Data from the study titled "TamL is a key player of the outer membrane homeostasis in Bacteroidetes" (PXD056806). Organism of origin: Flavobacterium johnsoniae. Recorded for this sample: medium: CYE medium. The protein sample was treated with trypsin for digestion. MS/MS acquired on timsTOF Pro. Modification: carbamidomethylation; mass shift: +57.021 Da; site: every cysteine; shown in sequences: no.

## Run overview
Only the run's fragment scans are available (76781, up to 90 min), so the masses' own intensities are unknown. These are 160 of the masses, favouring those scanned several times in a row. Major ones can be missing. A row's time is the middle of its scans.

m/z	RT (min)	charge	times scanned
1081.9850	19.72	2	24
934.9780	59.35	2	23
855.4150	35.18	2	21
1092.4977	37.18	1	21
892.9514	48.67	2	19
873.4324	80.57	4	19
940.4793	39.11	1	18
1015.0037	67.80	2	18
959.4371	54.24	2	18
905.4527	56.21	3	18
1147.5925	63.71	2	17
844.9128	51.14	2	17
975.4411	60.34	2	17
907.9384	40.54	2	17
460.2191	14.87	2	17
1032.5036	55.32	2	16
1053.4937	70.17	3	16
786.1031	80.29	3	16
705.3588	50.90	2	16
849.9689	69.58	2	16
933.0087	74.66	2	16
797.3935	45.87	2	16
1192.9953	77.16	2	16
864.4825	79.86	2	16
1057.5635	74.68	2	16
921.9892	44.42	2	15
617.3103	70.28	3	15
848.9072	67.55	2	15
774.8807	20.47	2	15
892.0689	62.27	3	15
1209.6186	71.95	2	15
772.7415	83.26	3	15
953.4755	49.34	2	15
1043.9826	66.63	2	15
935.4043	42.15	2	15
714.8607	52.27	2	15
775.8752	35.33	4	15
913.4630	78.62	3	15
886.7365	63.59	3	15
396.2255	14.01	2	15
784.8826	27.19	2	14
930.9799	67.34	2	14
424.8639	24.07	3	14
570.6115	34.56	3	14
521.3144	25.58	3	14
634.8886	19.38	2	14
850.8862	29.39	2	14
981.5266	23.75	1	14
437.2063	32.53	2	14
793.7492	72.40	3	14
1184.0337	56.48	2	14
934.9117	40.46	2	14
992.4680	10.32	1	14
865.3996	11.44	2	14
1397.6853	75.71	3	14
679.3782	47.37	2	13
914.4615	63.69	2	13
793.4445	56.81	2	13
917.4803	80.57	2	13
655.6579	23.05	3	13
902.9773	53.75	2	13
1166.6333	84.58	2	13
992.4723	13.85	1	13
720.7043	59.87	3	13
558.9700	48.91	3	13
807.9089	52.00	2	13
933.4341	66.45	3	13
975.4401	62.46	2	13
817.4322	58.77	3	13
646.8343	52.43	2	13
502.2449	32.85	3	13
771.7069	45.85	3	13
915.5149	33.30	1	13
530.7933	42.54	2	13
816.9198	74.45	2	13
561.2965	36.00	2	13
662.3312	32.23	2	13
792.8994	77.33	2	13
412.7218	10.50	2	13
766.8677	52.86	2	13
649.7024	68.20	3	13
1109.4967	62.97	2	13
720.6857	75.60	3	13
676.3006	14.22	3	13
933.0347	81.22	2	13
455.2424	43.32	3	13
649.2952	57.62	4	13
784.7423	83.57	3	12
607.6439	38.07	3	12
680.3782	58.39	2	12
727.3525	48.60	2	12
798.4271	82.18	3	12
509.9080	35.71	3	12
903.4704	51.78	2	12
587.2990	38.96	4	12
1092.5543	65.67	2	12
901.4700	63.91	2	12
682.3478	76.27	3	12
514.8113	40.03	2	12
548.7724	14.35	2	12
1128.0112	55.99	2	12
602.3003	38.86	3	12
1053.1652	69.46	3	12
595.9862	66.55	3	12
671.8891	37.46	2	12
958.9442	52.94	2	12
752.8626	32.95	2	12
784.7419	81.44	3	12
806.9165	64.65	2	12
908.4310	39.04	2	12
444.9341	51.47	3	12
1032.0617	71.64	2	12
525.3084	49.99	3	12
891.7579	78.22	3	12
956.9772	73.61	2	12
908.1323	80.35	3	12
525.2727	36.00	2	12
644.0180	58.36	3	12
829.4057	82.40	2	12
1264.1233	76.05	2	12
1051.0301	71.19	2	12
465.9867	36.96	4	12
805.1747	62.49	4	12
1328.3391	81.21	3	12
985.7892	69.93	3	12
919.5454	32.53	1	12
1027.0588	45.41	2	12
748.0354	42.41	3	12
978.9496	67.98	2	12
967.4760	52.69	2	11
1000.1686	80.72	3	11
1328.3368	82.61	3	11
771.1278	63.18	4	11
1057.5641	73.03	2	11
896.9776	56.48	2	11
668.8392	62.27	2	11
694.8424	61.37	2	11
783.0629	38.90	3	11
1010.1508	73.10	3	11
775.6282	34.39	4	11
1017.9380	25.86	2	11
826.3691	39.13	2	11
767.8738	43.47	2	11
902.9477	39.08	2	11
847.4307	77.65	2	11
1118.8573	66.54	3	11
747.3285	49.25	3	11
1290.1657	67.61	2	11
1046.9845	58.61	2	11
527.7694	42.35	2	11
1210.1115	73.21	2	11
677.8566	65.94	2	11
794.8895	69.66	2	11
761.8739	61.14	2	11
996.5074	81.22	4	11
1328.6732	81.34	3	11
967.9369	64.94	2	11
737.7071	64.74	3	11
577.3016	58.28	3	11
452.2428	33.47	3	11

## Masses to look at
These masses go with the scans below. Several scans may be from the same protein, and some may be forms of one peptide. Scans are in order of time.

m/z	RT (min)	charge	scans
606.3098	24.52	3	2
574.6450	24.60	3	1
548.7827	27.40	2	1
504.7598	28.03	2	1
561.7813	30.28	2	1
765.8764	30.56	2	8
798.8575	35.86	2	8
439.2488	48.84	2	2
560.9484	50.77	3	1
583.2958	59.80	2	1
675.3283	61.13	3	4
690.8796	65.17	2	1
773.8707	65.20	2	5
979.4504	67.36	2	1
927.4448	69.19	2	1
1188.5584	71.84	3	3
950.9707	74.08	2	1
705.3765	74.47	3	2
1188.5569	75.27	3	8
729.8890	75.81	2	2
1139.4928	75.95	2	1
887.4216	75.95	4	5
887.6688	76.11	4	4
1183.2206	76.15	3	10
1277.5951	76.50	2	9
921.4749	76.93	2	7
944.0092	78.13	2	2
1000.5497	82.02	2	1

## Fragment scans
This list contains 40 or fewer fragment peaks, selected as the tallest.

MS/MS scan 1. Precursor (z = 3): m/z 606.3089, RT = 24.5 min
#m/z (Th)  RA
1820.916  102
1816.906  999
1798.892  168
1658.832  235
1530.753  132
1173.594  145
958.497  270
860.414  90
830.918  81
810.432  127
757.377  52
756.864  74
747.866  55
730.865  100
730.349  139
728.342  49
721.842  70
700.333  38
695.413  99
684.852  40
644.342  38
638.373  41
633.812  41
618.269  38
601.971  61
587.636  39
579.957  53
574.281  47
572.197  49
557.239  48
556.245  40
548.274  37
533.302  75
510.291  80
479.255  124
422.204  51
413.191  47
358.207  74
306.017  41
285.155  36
Rank 1: GTKAGTQTDFDGKYSIK
Conf.: confident, 99%
From: SusC-like TonB-dependent receptor (Fjoh_0403, A5FMY7)
Fragment annotation: b4 358.207, b9-NH3^2 422.204, y8^2 479.255, y4 510.291, b7 644.342, y6 695.413, y13-NH3^2 721.842, y13^2 730.349, y14-H2O^2 756.864, y14-NH3^2 757.377, y7 810.432, b9 860.414, y10 1173.594, y14 1530.753, y15 1658.832, prec 1816.906

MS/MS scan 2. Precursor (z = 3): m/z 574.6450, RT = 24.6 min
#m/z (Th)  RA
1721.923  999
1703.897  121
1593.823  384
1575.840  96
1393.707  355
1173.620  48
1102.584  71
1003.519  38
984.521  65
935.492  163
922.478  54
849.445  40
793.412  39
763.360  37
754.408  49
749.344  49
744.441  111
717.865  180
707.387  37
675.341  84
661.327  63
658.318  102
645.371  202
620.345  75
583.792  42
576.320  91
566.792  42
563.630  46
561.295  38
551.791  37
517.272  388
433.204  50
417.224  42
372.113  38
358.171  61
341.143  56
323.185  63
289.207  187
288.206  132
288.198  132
Rank 1: KSLGYATQEVKGGDLR
Conf.: confident, 99%
From: SusC-like TonB-dependent receptor (Fjoh_0403, A5FMY7)
Fragment annotation: y2 288.206, y6^2 323.185, internal KGGD 358.171, y5 517.272, y10^2 551.791, b6 620.345, y6 645.371, b14^2 717.865, y7 744.441, b8 849.445, y9-NH3 984.521, y10 1102.584, y11 1173.620, y13 1393.707, y15 1593.823, prec 1721.923

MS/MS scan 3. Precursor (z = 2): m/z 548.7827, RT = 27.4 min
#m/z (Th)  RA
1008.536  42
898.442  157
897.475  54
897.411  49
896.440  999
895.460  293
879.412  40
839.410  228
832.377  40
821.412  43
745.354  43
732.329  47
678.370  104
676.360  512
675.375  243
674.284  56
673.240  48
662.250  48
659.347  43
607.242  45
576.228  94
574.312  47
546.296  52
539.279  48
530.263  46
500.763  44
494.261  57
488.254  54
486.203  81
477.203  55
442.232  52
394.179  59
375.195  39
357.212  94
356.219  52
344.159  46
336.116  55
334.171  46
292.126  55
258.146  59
Rank 1: SLGYATQ[Deamidated]EVK
Conf.: doubtful, 35%
Next best: anything else - leaning, 65%
From: SusC-like TonB-dependent receptor (Fjoh_0403, A5FMY7), if the peptide is right
Fragment annotation: b3 258.146, y3-H2O 357.212, y6 676.360, y7-H2O 821.412, y7 839.410, y8-NH3 879.412, y8 896.440

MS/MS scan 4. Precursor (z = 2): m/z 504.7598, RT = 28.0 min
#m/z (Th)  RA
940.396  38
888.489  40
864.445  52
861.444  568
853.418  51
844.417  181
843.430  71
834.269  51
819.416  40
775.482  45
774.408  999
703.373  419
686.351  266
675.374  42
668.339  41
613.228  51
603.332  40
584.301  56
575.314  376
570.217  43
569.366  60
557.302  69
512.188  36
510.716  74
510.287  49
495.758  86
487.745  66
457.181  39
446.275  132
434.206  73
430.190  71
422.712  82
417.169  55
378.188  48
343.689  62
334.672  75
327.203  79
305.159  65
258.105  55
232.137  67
Rank 1: FSAQETLGR
Conf.: confident, 99%
From: SusC-like TonB-dependent receptor (Fjoh_0403, A5FMY7)
Fragment annotation: y2 232.137, b4-NH3 417.169, y8-NH3^2 422.712, internal AQET 430.190, b4 434.206, y4 446.275, prec-H2O^2 495.758, y5-H2O 557.302, y5 575.314, y6-NH3 686.351, y6 703.373, y7 774.408, y8-H2O 843.430, y8-NH3 844.417, y8 861.444

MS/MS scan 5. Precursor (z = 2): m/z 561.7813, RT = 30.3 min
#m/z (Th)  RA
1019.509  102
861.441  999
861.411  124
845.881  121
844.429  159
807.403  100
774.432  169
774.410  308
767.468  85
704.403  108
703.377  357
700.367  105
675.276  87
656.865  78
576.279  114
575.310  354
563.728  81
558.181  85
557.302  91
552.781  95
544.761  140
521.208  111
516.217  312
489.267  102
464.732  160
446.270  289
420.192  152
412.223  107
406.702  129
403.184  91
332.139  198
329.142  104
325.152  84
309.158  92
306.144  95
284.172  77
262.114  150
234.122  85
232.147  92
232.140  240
Compared with scan 4, the neutral mass is about 114.04 Da heavier. Shared peaks include that scan's y2, y4, y5, y6, y7 and y8.
Rank 1: NFSAQETLGR
Conf.: confident, 99%
From: SusC-like TonB-dependent receptor (Fjoh_0403, A5FMY7)
Fragment annotation: y2 232.140, a2 234.122, b2 262.114, internal FSA 306.144, b4 420.192, y4 446.270, prec-H2O^2 552.781, y5-H2O 557.302, y5 575.310, y6 703.377, y7 774.410, y8-NH3 844.429, y8 861.441

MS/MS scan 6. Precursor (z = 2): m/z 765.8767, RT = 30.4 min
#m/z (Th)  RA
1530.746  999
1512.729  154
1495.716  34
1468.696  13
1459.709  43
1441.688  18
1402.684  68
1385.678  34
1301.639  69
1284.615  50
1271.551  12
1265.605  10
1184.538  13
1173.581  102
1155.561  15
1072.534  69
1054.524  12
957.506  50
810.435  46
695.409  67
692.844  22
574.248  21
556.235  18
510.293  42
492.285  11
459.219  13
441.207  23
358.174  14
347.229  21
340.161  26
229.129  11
Against scan 1, this peptide measures about 286.17 Da lighter. Recurring here: scan 1's y4, y6, y7 and y10. Shifted by that mass: that scan's b7 to 358.174 (b4 here), b9 to 574.248 (b6 here).
Rank 1: AGTQTDFDGKYSIK
Conf.: confident, 99%
From: SusC-like TonB-dependent receptor (Fjoh_0403, A5FMY7)
Fragment annotation: b4-H2O 340.161, y3 347.229, b4 358.174, b5-H2O 441.207, b5 459.219, y4-H2O 492.285, y4 510.293, b6-H2O 556.235, b6 574.248, y12-H2O^2 692.844, y6 695.409, y7 810.435, y8 957.506, y9-H2O 1054.524, y9 1072.534, y10-H2O 1155.561, y10 1173.581, b12 1271.551, y11-NH3 1284.615, y11 1301.639, y12 1402.684, y13-H2O 1441.688, y13 1459.709, prec 1530.746

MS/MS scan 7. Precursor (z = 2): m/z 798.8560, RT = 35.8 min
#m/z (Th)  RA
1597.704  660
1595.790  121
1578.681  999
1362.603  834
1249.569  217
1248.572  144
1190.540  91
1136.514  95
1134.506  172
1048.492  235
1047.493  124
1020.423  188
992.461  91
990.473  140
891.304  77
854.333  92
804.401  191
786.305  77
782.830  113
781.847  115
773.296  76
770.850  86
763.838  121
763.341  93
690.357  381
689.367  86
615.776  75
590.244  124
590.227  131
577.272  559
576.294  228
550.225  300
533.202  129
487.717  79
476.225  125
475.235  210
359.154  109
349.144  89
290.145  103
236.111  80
Rank 1: AYNNSGGENITWN[Deamidated]R
Conf.: confident, 98%
From: SusC-like TonB-dependent receptor (Fjoh_0403, A5FMY7)
Fragment annotation: y2 290.145, b3 349.144, y3 476.225, b5-NH3 533.202, b5 550.225, y4 577.272, b6-NH3 590.227, y11-H2O^2 615.776, y5 690.357, y13^2 763.341, y13^2 iso1 763.838, y6 804.401, y8 990.473, b10 1020.423, y9 1047.493, y10 1134.506, y11 1248.572, y11 iso1 1249.569, y12 1362.603

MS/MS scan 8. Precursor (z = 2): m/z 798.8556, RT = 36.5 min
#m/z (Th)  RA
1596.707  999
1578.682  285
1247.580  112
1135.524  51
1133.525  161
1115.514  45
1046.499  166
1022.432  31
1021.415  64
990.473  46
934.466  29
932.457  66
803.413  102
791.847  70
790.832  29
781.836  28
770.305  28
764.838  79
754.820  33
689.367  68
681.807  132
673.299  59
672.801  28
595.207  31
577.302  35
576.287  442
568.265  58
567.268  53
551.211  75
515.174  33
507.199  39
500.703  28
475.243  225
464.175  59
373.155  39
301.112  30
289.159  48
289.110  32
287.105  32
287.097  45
Rank 1: AYN[Deamidated]NSGGENITWNR
Conf.: leaning, 80%
Next best: AYNN[Deamidated]SGGENITWNR - doubtful, 15%
Positional isomers that this scan does not fully resolve.
From: SusC-like TonB-dependent receptor (Fjoh_0403, A5FMY7)
Fragment annotation under the best match: y2 289.159, internal GEN 301.112, b4 464.175, y3 475.243, b5 551.211, y10^2 567.268, y4 576.287, y12-H2O^2 672.801, y12-NH3^2 673.299, y12^2 681.807, y5 689.367, y13-NH3^2 754.820, y6 803.413, y7 932.457, b10 1021.415, y9 1046.499, y10-H2O 1115.514, y10 1133.525, y11 1247.580, prec 1596.707

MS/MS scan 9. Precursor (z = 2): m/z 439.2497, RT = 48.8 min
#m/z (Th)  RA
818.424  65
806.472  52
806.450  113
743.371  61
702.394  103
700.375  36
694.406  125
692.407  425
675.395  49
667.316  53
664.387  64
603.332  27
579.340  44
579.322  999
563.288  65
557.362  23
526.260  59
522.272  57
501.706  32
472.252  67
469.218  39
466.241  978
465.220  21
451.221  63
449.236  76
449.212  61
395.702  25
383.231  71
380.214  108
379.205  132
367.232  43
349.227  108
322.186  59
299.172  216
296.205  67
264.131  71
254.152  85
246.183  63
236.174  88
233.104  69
Rank 1: ANLISGFR
Conf.: confident, 99%
From: SusC-like TonB-dependent receptor (Fjoh_0403, A5FMY7)
Fragment annotation: b3 299.172, y2 322.186, y3 379.205, y4-NH3 449.212, y4 466.241, y5 579.322, y6 692.407, y7 806.450

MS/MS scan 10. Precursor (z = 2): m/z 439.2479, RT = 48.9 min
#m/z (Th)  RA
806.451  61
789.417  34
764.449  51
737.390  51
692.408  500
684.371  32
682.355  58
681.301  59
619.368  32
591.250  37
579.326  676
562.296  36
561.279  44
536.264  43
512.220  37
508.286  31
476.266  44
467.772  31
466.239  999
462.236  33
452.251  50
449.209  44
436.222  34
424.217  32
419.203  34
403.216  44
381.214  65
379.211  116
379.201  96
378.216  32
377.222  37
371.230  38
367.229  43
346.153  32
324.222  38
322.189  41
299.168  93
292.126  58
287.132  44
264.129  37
Same precursor as scan 9 and at about the same time. Recurring here: that scan's b3, y2, y3, y4, y5, y6 and y7.
Rank 1: ANLISGFR
Conf.: confident, 99%
From: SusC-like TonB-dependent receptor (Fjoh_0403, A5FMY7)
Fragment annotation: b3 299.168, y2 322.189, internal LISG 371.230, y3 379.211, y4-NH3 449.209, y4 466.239, y5-NH3 562.296, y5 579.326, y6 692.408, y7-NH3 789.417, y7 806.451

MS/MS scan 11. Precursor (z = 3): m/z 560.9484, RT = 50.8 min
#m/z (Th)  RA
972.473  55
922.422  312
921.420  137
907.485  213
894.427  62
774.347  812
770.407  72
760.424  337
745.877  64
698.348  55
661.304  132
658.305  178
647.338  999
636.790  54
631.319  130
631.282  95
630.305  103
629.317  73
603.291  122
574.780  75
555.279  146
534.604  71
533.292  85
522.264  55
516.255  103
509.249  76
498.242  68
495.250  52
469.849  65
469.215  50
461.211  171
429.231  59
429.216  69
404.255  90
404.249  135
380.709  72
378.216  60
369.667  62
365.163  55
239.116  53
Rank 1: RNGTSSGNFLNELSGK
Conf.: confident, 99%
From: SusC-like TonB-dependent receptor (Fjoh_0403, A5FMY7)
Fragment annotation: y7^2 380.709, y4 404.249, b4 429.216, b9^2 461.211, b5-H2O 498.242, b10-NH3^2 509.249, b5 516.255, y5 533.292, prec-NH3^3 555.279, b11^2 574.780, b6 603.291, y6-H2O 629.317, y6-NH3 630.305, y6 647.338, y7 760.424, b8 774.347, y8 907.485, b9 921.420

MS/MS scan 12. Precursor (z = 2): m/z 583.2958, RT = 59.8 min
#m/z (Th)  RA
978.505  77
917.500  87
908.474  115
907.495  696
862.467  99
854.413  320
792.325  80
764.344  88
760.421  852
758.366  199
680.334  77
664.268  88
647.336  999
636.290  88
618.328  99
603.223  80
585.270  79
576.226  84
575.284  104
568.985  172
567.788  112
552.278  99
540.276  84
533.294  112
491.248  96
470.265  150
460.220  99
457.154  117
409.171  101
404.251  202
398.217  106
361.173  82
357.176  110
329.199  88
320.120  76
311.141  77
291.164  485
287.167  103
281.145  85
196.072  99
Compared with scan 11, the neutral mass is about 515.25 Da lighter. Recurring here: that scan's y4, y5, y6, y7 and y8.
Rank 1: SGNFLNELSGK
Conf.: confident, 99%
From: SusC-like TonB-dependent receptor (Fjoh_0403, A5FMY7)
Fragment annotation: y3 291.164, internal LNE 357.176, y4 404.251, internal LNEL 470.265, y5 533.294, y6 647.336, y7 760.421, y8 907.495

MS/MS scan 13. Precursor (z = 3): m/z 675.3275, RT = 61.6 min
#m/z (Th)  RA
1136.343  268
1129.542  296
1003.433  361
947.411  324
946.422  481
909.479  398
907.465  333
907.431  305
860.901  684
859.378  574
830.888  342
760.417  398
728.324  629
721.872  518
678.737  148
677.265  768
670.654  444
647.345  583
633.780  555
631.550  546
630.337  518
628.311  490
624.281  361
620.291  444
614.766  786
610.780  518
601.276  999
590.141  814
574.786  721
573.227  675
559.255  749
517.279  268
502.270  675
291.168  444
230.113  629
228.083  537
Against scan 11, the neutral mass is about 343.14 Da heavier. The peaks in common include scan 11's y6 and y7. Moved by the same mass: that scan's b5 to 859.378 (b9 here), b6 to 946.422 (b10 here).
Rank 1: GGDLRN[Deamidated]GTSSGNFLNELSGK
Conf.: leaning, 75%
Next best: anything else - doubtful, 25%
From: SusC-like TonB-dependent receptor (Fjoh_0403, A5FMY7), if the peptide is right
Fragment annotation: y3 291.168, y9-H2O^2 502.270, b12^2 559.255, y11-NH3^2 574.786, y6 647.345, y7 760.417, b9 859.378, b10 946.422, b11 1003.433

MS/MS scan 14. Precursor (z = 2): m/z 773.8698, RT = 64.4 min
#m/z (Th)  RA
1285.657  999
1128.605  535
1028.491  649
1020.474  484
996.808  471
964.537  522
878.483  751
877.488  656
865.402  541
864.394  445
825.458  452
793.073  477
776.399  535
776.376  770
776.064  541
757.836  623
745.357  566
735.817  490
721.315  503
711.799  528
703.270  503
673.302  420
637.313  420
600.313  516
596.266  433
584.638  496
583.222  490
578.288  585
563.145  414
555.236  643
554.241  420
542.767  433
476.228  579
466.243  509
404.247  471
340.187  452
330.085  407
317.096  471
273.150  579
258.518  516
Rank 1: NM[Oxidation]TGYSANLISGFR
Conf.: fairly confident, 90%
From: SusC-like TonB-dependent receptor (Fjoh_0403, A5FMY7)
Fragment annotation: y4 466.243, b5 583.222, y8 877.488, y9 964.537, y12 1285.657

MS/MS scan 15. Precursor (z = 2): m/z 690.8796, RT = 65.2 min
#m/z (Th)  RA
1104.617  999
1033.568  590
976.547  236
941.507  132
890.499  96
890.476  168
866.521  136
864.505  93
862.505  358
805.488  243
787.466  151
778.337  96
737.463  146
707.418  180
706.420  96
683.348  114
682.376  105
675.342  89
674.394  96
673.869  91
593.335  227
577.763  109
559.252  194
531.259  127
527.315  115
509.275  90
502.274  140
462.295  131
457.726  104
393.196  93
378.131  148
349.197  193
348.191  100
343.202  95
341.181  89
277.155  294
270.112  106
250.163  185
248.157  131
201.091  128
Rank 1: YLAGNGVLMITTK
Conf.: confident, 99%
From: SusC-like TonB-dependent receptor (Fjoh_0403, A5FMY7)
Fragment annotation: y2 248.157, b2 277.155, b3 348.191, y4 462.295, b6-NH3 559.252, y5 593.335, b7 675.342, prec-NH3^2 682.376, y6 706.420, y7-H2O 787.466, y7 805.488, y8 862.505, y9 976.547, y10 1033.568, y11 1104.617

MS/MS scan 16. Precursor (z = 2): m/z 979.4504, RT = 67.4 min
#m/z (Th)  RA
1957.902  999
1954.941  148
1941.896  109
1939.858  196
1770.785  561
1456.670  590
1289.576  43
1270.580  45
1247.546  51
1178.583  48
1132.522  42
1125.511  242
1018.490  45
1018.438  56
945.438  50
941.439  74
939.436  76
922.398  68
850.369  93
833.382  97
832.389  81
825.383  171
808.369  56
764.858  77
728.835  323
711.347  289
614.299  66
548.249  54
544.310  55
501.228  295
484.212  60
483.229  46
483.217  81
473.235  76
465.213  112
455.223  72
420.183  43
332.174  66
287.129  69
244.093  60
Rank 1: IEDGSPAYWNNPYFER
Conf.: fairly confident, 90%
From: a variant or close relative of SusC-like TonB-dependent receptor (Fjoh_0403, A5FMY7)
Fragment annotation: b5-H2O 484.212, y4 614.299, y5 711.347, y11^2 728.835, y6-NH3 808.369, y6 825.383, b8 833.382, y7-NH3 922.398, y7 939.436, y8 1125.511, b11 1247.546, y9-H2O 1270.580, y11 1456.670

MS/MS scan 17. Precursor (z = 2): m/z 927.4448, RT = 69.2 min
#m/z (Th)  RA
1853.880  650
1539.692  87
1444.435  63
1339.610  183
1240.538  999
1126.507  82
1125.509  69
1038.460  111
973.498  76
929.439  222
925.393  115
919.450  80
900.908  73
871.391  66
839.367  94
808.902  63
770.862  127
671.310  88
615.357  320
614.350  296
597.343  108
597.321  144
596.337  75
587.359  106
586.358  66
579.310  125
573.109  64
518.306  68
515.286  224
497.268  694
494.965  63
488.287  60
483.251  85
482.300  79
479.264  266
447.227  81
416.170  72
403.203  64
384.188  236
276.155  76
Rank 1: NSLSLVN[Deamidated]SISFEDGNEK
Conf.: confident, 98%
From: SusC-like TonB-dependent receptor (Fjoh_0403, A5FMY7)
Fragment annotation: y2 276.155, b4-H2O 384.188, y4 447.227, b5-H2O 497.268, b5 515.286, a6 586.358, b6-H2O 596.337, b6-NH3 597.321, b6 614.350, y8 925.393, y9 1038.460, y10 1125.509, y10 iso1 1126.507, y11 1240.538, y12 1339.610, y14 1539.692, prec 1853.880

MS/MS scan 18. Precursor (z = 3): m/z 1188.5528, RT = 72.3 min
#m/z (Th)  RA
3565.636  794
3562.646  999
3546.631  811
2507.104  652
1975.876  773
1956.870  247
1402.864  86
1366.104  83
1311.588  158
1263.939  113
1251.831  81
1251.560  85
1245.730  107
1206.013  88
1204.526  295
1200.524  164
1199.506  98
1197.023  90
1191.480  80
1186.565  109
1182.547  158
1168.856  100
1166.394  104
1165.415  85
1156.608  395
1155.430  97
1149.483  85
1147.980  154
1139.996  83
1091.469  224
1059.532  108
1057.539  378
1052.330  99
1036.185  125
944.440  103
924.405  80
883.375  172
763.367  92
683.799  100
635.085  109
Rank 1: AIGQSNEMLIVIDGM[Oxidation]PINN[Deamidated]GNNTNDGTTAQSSGGR
Conf.: doubtful, 35%
Next best: AIGQSNEMLIVIDGM[Oxidation]PINNGNN[Deamidated]TNDGTTAQSSGGR - doubtful, 10%; AIGQSNEMLIVIDGM[Oxidation]PINNGN[Deamidated]NTNDGTTAQSSGGR - doubtful, 5%; AIGQSNEMLIVIDGM[Oxidation]PIN[Deamidated]NGNNTNDGTTAQSSGGR - doubtful, 5%; anything else - tentative, 45%
Positional isomers that this scan does not fully resolve.
From: SusC-like TonB-dependent receptor (Fjoh_0403, A5FMY7), if the peptide is right
Fragment annotation under the best match: y8 763.367, y18^2 883.375, b10 1057.539, y23^2 1147.980, b11 1156.608, prec-H2O^3 1182.547, y24^2 1204.526, y13 1251.560, y20 1975.876, y25 2507.104

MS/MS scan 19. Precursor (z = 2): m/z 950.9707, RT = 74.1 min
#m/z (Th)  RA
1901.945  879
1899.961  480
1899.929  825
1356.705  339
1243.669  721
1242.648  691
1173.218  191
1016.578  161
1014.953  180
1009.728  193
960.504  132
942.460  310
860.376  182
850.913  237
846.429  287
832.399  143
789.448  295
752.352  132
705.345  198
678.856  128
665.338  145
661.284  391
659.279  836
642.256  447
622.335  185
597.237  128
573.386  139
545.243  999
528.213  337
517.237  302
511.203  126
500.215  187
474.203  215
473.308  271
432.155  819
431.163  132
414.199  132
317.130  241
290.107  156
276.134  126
Rank 1: NAMDINPEDIESVNVLK
Conf.: fairly confident, 90%
From: SusC-like TonB-dependent receptor (Fjoh_0403, A5FMY7)
Fragment annotation: b3 317.130, b4 432.155, y4 473.308, internal MDIN 474.203, b5-NH3 528.213, b5 545.243, b6-NH3 642.256, b6 659.279, y12^2 678.856, prec-NH3^2 942.460, y9 1016.578, y11 1242.648, y12 1356.705

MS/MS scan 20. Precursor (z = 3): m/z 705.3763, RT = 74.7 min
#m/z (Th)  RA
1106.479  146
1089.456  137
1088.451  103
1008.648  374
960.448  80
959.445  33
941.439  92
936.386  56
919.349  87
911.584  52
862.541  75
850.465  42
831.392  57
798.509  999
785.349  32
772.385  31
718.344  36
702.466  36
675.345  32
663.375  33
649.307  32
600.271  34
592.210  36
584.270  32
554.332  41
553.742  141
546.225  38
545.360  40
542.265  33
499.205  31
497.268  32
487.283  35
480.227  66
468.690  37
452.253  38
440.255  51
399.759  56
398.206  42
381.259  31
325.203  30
Rank 1: AVSGTVSDNAGM[Oxidation]PLPGVSVLVK
Conf.: fairly confident, 90%
From: SusC-like TonB-dependent receptor (Fjoh_0403, A5FMY7)
Fragment annotation: b5-H2O 398.206, y8^2 399.759, internal PGVSV 440.255, b6-H2O 497.268, y8 798.509, b9 831.392, b11-H2O 941.439, b11 959.445, y10 1008.648, b12-NH3 1089.456, b12 1106.479

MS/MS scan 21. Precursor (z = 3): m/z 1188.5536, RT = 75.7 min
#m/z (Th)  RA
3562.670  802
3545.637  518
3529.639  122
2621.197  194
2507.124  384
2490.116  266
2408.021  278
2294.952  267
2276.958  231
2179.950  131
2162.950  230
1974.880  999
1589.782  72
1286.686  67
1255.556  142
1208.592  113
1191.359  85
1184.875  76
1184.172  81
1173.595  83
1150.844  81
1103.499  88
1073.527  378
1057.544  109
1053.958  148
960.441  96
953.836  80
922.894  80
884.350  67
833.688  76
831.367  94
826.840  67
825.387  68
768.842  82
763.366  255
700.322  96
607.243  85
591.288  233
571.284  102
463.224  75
Rank 1: AIGQSNEMLIVIDGM[Oxidation]PINN[Deamidated]GNNTNDGTTAQSSGGR
Conf.: tentative, 45%
Next best: AIGQSNEM[Oxidation]LIVIDGMPIN[Deamidated]NGNNTNDGTTAQSSGGR - doubtful, 10%; AIGQSNEMLIVIDGM[Oxidation]PIN[Deamidated]NGNNTNDGTTAQSSGGR - doubtful, 10%; AIGQSNEMLIVIDGM[Oxidation]PINNGNN[Deamidated]TNDGTTAQSSGGR - doubtful, 5%; anything else - doubtful, 30%
Positional isomers that this scan does not fully resolve.
From: SusC-like TonB-dependent receptor (Fjoh_0403, A5FMY7), if the peptide is right
Fragment annotation under the best match: y5 463.224, b6 571.284, y6 591.288, b7 700.322, y8 763.366, y16^2 768.842, b8 831.367, b10 1057.544, y22 2179.950, y23-H2O 2276.958, y23 2294.952, y24 2408.021, y25-NH3 2490.116, y25 2507.124

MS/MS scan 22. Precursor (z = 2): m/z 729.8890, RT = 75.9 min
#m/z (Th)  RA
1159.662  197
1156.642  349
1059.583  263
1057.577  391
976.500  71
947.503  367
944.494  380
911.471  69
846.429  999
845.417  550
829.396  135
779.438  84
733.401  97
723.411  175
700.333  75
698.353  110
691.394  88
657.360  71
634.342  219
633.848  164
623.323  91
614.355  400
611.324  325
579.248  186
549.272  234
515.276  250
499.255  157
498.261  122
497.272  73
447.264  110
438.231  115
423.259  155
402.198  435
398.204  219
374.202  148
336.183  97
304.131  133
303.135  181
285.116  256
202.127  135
Rank 1: SSQVLVFSYIGMK
Conf.: confident, 99%
From: SusC-like TonB-dependent receptor (Fjoh_0403, A5FMY7)
Fragment annotation: b3-H2O 285.116, b3 303.135, a4 374.202, b4 402.198, internal LVFS 447.264, b5-H2O 497.272, b5-NH3 498.261, b5 515.276, y5 611.324, b6 614.355, y11-H2O^2 633.848, y11-NH3^2 634.342, y6 698.353, y7 845.417, y8 944.494, y9 1057.577, y10 1156.642

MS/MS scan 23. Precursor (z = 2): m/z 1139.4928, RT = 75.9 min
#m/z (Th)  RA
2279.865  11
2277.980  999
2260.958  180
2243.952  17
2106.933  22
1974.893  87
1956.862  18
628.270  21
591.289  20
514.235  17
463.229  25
Rank 1: DGMPINNGNNTNDGTTAQSSGGR
Conf.: tentative, 60%
Next best: anything else - tentative, 40%
From: SusC-like TonB-dependent receptor (Fjoh_0403, A5FMY7), if the peptide is right
Fragment annotation: y5 463.229, b5 514.235, y6 591.289, b6 628.270, y20-H2O 1956.862, y20 1974.893, prec 2277.980

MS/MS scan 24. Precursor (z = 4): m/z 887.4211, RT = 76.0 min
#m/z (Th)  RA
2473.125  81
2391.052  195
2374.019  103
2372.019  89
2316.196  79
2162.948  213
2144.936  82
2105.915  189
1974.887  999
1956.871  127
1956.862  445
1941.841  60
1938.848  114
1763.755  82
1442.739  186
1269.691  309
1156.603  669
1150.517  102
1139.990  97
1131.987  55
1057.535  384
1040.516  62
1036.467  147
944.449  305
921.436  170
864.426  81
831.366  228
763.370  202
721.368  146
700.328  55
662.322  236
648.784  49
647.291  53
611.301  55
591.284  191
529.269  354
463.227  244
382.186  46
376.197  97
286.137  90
Rank 1: AIGQSNEMLIVIDGMPINNGNNTNDGTTAQSSGGR
Conf.: confident, 99%
From: SusC-like TonB-dependent receptor (Fjoh_0403, A5FMY7)
Fragment annotation: y4 376.197, y8^2 382.186, y5 463.227, y6 591.284, y7 662.322, b7 700.328, y8 763.370, b8 831.366, y9 864.426, y10 921.436, b9 944.449, y11 1036.467, b10-NH3 1040.516, b10 1057.535, y12 1150.517, b11 1156.603, b12 1269.691, y20-H2O 1956.871, y20 1974.887, y21 2105.915, y22-H2O 2144.936, y22 2162.948, y24-NH3 2374.019, y24 2391.052, y25-NH3 2473.125

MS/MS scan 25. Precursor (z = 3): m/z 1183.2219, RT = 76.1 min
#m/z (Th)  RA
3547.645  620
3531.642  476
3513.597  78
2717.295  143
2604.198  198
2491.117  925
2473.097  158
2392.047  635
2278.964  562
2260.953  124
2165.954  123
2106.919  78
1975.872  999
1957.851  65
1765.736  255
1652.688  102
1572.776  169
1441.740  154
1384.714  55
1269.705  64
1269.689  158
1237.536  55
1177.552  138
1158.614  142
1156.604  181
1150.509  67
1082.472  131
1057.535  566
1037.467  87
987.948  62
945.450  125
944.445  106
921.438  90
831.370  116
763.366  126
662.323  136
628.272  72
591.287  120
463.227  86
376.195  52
Compared with scan 24, this peptide measures about 0.99 Da heavier. Shared peaks include scan 24's b12, y4, y5, y6, y7, y8, y10 and y12. Moved by the same mass: that scan's y20 to 1975.872, y21 to 2106.919, y24 to 2392.047.
Rank 1: AIGQSNEMLIVIDGMPINN[Deamidated]GNNTNDGTTAQSSGGR
Conf.: tentative, 55%
Next best: AIGQSNEMLIVIDGMPIN[Deamidated]NGNNTNDGTTAQSSGGR - doubtful, 10%; AIGQSNEMLIVIDGMPINNGN[Deamidated]NTNDGTTAQSSGGR - doubtful, 10%; AIGQSNEMLIVIDGMPINNGNN[Deamidated]TNDGTTAQSSGGR - doubtful, 10%
Positional isomers that this scan does not fully resolve.
From: SusC-like TonB-dependent receptor (Fjoh_0403, A5FMY7)
Fragment annotation under the best match: y4 376.195, y5 463.227, y6 591.287, y7 662.323, y8 763.366, b8 831.370, y10 921.438, b9 944.445, b9 iso1 945.450, b10 1057.535, y22^2 1082.472, y12 1150.509, b11 1156.604, prec-NH3^3 1177.552, b12 1269.689, b13 1384.714, b14 1441.740, b15 1572.776, y18 1765.736, y20-H2O 1957.851, y20 1975.872, y21 2106.919, y23-H2O 2260.953, y23 2278.964, y24 2392.047, y25-H2O 2473.097, y25 2491.117, y26 2604.198, y27 2717.295, prec 3547.645

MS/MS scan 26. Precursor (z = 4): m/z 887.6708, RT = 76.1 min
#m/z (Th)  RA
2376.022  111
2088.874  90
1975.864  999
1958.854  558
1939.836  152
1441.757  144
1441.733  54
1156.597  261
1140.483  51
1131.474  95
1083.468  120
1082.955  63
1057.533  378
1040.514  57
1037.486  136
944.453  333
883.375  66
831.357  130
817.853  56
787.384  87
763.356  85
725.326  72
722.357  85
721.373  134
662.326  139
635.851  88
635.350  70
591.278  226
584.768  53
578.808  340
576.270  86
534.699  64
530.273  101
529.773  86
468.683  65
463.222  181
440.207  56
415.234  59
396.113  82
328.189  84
Rank 1: AIGQSNEMLIVIDGMPINN[Deamidated]GNNTNDGTTAQSSGGR
Conf.: tentative, 45%
Next best: AIGQSNEMLIVIDGMPINNGNNTN[Deamidated]DGTTAQSSGGR - doubtful, 10%; AIGQSNEMLIVIDGMPINNGNN[Deamidated]TNDGTTAQSSGGR - doubtful, 10%; AIGQSNEMLIVIDGMPINNGNNTNDGTTAQSSGGR selected as M+1 - doubtful, 10%; anything else - doubtful, 25%
From: SusC-like TonB-dependent receptor (Fjoh_0403, A5FMY7), if the peptide is right
Fragment annotation under the best match: internal VID 328.189, b5-NH3 440.207, y5 463.222, y6 591.278, y7 662.326, y8 763.356, b8 831.357, y18^2 883.375, b9 944.453, b10-NH3 1040.514, b10 1057.533, y23-NH3^2 1131.474, b11 1156.597, b14 1441.733, y20-NH3 1958.854, y20 1975.864, y21-H2O 2088.874

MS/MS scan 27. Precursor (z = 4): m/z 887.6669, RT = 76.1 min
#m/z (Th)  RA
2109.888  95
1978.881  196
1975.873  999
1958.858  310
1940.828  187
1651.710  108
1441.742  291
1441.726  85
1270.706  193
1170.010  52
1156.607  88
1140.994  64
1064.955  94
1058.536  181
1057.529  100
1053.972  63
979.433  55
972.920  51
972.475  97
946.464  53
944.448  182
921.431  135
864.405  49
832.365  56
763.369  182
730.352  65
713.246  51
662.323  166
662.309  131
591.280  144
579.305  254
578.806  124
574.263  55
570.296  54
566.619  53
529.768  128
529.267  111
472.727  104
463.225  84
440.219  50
Relative to scan 24, the neutral mass is about 0.98 Da heavier. Shared peaks include that scan's b9, b10, b11, y5, y6, y7, y8 and y10. Shifted by that mass: that scan's y20 to 1975.873.
Rank 1: AIGQSNEMLIVIDGMPINN[Deamidated]GNNTNDGTTAQSSGGR
Conf.: tentative, 55%
Next best: AIGQSNEMLIVIDGMPINNGNN[Deamidated]TNDGTTAQSSGGR - doubtful, 10%; AIGQSNEMLIVIDGMPINNGN[Deamidated]NTNDGTTAQSSGGR - doubtful, 10%; AIGQSNEMLIVIDGMPINNGNNTN[Deamidated]DGTTAQSSGGR - doubtful, 10%; anything else - doubtful, 15%
Positional isomers that this scan does not fully resolve.
From: SusC-like TonB-dependent receptor (Fjoh_0403, A5FMY7), if the peptide is right
Fragment annotation under the best match: b5-NH3 440.219, y5 463.225, y6-NH3 574.263, y6 591.280, y7 662.323, y8 763.369, y9 864.405, y10 921.431, b9 944.448, y20-H2O^2 979.433, y21^2 1053.972, b10 1057.529, b11 1156.607, b14 1441.742, y17 1651.710, y20-NH3 1958.858, y20 1975.873

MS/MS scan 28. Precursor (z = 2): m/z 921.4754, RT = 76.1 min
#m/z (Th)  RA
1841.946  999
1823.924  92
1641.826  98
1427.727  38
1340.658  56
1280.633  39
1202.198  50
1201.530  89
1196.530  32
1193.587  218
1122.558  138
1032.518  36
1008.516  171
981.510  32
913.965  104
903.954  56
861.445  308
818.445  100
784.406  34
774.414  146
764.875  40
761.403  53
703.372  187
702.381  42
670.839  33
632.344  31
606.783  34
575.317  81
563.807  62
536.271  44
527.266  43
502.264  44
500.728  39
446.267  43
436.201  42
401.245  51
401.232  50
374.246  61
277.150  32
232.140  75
Compared with scan 5, the neutral mass is about 719.39 Da heavier. Shared peaks include scan 5's y2, y4, y5, y6, y7 and y8. Shifted by that mass: scan 5's b2 to 981.510 (b9 here).
Rank 1: LSLSTFANFSAQETLGR
Conf.: confident, 99%
From: SusC-like TonB-dependent receptor (Fjoh_0403, A5FMY7)
Fragment annotation: y2 232.140, b4 401.245, y4 446.267, y5 575.317, y12^2 670.839, b7-H2O 702.381, y6 703.372, y14^2 764.875, y7 774.414, y8 861.445, b9 981.510, y9 1008.516, y10 1122.558, y11 1193.587, y12 1340.658, y15 1641.826, prec 1841.946

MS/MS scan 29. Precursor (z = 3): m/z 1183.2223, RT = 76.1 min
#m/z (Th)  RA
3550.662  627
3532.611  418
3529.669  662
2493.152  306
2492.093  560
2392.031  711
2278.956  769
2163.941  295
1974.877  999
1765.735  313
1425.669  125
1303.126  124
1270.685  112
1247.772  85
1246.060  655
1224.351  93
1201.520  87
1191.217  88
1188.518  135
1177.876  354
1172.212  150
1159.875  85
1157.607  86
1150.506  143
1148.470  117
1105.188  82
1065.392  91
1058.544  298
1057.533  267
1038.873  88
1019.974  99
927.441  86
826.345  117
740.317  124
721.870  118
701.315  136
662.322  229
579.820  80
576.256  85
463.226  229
Relative to scan 24, the neutral mass is about 0.99 Da heavier. The peaks in common include that scan's b10, y5, y7 and y12. Moved by the same mass: that scan's y22 to 2163.941, y24 to 2392.031.
Rank 1: AIGQSNEMLIVIDGMPINN[Deamidated]GNNTNDGTTAQSSGGR
Conf.: leaning, 65%
Next best: AIGQSNEMLIVIDGMPINNGN[Deamidated]NTNDGTTAQSSGGR - doubtful, 10%; AIGQSNEMLIVIDGMPINNGNN[Deamidated]TNDGTTAQSSGGR - doubtful, 5%; anything else - doubtful, 20%
Positional isomers that this scan does not fully resolve.
From: SusC-like TonB-dependent receptor (Fjoh_0403, A5FMY7), if the peptide is right
Fragment annotation under the best match: y5 463.226, y7 662.322, y15^2 740.317, y17^2 826.345, b10 1057.533, b10 iso1 1058.544, y12 1150.506, y25^2 1246.060, y18 1765.735, y22 2163.941, y23 2278.956, y24 2392.031

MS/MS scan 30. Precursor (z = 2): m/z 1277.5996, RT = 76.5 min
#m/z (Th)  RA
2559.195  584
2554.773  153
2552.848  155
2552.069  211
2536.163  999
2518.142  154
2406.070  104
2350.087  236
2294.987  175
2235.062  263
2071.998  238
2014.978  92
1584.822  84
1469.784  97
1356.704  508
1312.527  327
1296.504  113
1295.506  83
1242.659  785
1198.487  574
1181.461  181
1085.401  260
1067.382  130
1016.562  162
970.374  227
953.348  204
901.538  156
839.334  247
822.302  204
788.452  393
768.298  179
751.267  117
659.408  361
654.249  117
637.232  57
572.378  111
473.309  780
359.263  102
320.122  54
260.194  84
Against scan 19, this peptide measures about 653.26 Da heavier. The peaks in common include scan 19's y4, y9, y11 and y12. Moved by the same mass: scan 19's b3 to 970.374 (b9 here), b4 to 1085.401 (b10 here), b5 to 1198.487 (b11 here), b6 to 1312.527 (b12 here).
Rank 1: GFDYGNNAMDINPEDIESVNVLK
Conf.: confident, 99%
From: SusC-like TonB-dependent receptor (Fjoh_0403, A5FMY7)
Fragment annotation: y2 260.194, b3 320.122, y3 359.263, y4 473.309, y5 572.378, b6-NH3 637.232, b6 654.249, y6 659.408, b7-NH3 751.267, b7 768.298, y7 788.452, b8-NH3 822.302, b8 839.334, y8 901.538, b9-NH3 953.348, b9 970.374, y9 1016.562, b10-H2O 1067.382, b10 1085.401, b11-NH3 1181.461, b11 1198.487, y11 1242.659, b12-NH3 1295.506, b12-NH3 iso1 1296.504, b12 1312.527, y12 1356.704, y13 1469.784, y14 1584.822, y18 2014.978, y19 2071.998, y20 2235.062, b21 2294.987, y21 2350.087

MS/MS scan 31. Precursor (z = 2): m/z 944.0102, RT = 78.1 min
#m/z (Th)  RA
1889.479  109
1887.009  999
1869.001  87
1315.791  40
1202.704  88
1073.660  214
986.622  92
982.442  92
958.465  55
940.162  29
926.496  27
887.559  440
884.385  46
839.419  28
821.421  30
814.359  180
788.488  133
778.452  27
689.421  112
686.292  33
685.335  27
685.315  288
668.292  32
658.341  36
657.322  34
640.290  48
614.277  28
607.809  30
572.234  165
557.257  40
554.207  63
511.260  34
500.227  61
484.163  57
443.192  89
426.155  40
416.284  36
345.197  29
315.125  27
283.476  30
Rank 1: AGDAQELESVVVTTALGVK
Conf.: confident, 99%
From: SusC-like TonB-dependent receptor (Fjoh_0403, A5FMY7)
Fragment annotation: b4 315.125, y4 416.284, b5 443.192, b6 572.234, a7 657.322, b7-NH3 668.292, b7 685.315, y7 689.421, y8 788.488, b8 814.359, y9 887.559, b10-H2O 982.442, y10 986.622, y11 1073.660, y12 1202.704, y13 1315.791, prec 1887.009

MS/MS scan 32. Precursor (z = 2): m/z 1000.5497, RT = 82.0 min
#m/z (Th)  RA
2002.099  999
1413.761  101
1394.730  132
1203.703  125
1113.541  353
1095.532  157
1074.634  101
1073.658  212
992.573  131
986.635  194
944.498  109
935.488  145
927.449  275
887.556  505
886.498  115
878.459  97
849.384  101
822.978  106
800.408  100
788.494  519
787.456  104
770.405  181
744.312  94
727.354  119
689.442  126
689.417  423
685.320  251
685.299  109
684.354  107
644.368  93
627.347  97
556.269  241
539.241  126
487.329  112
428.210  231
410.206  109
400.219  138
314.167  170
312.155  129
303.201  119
Compared with scan 31, the neutral mass is about 113.08 Da heavier. Recurring here: scan 31's y7, y8, y9, y10 and y11. Moved by the same mass: that scan's b4 to 428.210 (b5 here), b5 to 556.269 (b6 here), b6 to 685.320 (b7 here), b8 to 927.449 (b9 here).
Rank 1: LAGDAQELESVVVTTALGVK
Conf.: confident, 99%
From: SusC-like TonB-dependent receptor (Fjoh_0403, A5FMY7)
Fragment annotation: y3 303.201, a5 400.219, b5-H2O 410.206, b5 428.210, y5 487.329, b6-NH3 539.241, b6 556.269, b7 685.320, y7 689.417, y8 788.494, y9 887.556, b9 927.449, y19-NH3^2 935.488, y10 986.635, y11 1073.658, b11-H2O 1095.532, b11 1113.541, b14-H2O 1394.730

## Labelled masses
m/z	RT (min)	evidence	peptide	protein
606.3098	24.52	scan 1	GTKAGTQTDFDGKYSIK	SusC-like TonB-dependent receptor (A5FMY7)
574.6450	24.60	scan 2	KSLGYATQEVKGGDLR	SusC-like TonB-dependent receptor (A5FMY7)
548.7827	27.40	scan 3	SLGYATQ[Deamidated]EVK (only a guess)	SusC-like TonB-dependent receptor (A5FMY7), if the peptide is right
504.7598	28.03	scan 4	FSAQETLGR	SusC-like TonB-dependent receptor (A5FMY7)
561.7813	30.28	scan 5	NFSAQETLGR	SusC-like TonB-dependent receptor (A5FMY7)
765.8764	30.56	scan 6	AGTQTDFDGKYSIK	SusC-like TonB-dependent receptor (A5FMY7)
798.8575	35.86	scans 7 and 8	AYNNSGGENITWN[Deamidated]R	SusC-like TonB-dependent receptor (A5FMY7)
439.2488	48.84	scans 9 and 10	ANLISGFR	SusC-like TonB-dependent receptor (A5FMY7)
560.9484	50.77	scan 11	RNGTSSGNFLNELSGK	SusC-like TonB-dependent receptor (A5FMY7)
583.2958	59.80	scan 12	SGNFLNELSGK	SusC-like TonB-dependent receptor (A5FMY7)
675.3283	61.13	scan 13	GGDLRN[Deamidated]GTSSGNFLNELSGK (uncertain)	SusC-like TonB-dependent receptor (A5FMY7), if the peptide is right
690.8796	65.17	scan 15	YLAGNGVLMITTK	SusC-like TonB-dependent receptor (A5FMY7)
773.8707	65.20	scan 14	NM[Oxidation]TGYSANLISGFR	SusC-like TonB-dependent receptor (A5FMY7)
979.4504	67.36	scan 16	IEDGSPAYWNNPYFER	a variant or close relative of SusC-like TonB-dependent receptor (A5FMY7)
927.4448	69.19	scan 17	NSLSLVN[Deamidated]SISFEDGNEK	SusC-like TonB-dependent receptor (A5FMY7)
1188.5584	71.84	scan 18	AIGQSNEMLIVIDGM[Oxidation]PINN[Deamidated]GNNTNDGTTAQSSGGR (only a guess)	SusC-like TonB-dependent receptor (A5FMY7), if the peptide is right
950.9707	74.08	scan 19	NAMDINPEDIESVNVLK	SusC-like TonB-dependent receptor (A5FMY7)
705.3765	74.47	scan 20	AVSGTVSDNAGM[Oxidation]PLPGVSVLVK	SusC-like TonB-dependent receptor (A5FMY7)
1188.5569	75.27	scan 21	AIGQSNEMLIVIDGM[Oxidation]PINN[Deamidated]GNNTNDGTTAQSSGGR (only a guess)	SusC-like TonB-dependent receptor (A5FMY7), if the peptide is right
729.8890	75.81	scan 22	SSQVLVFSYIGMK	SusC-like TonB-dependent receptor (A5FMY7)
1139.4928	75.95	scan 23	DGMPINNGNNTNDGTTAQSSGGR (uncertain)	SusC-like TonB-dependent receptor (A5FMY7), if the peptide is right
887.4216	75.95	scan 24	AIGQSNEMLIVIDGMPINNGNNTNDGTTAQSSGGR	SusC-like TonB-dependent receptor (A5FMY7)
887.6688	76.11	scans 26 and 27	AIGQSNEMLIVIDGMPINN[Deamidated]GNNTNDGTTAQSSGGR (uncertain)	SusC-like TonB-dependent receptor (A5FMY7), if the peptide is right
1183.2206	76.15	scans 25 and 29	AIGQSNEMLIVIDGMPINN[Deamidated]GNNTNDGTTAQSSGGR (uncertain)	SusC-like TonB-dependent receptor (A5FMY7), if the peptide is right
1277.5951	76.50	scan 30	GFDYGNNAMDINPEDIESVNVLK	SusC-like TonB-dependent receptor (A5FMY7)
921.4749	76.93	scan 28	LSLSTFANFSAQETLGR	SusC-like TonB-dependent receptor (A5FMY7)
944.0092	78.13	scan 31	AGDAQELESVVVTTALGVK	SusC-like TonB-dependent receptor (A5FMY7)
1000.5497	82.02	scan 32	LAGDAQELESVVVTTALGVK	SusC-like TonB-dependent receptor (A5FMY7)

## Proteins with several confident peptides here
- Scans 1, 2, 4, 5, 6, 7, 8, 9, 10, 11, 12, 14, 15, 16, 17, 19, 20, 22, 24, 25, 28, 30, 31 and 32: 21 peptides of SusC-like TonB-dependent receptor (Fjoh_0403, A5FMY7) or of its close relatives. Scans 3, 13, 18, 21, 23, 26, 27 and 29 may belong here too.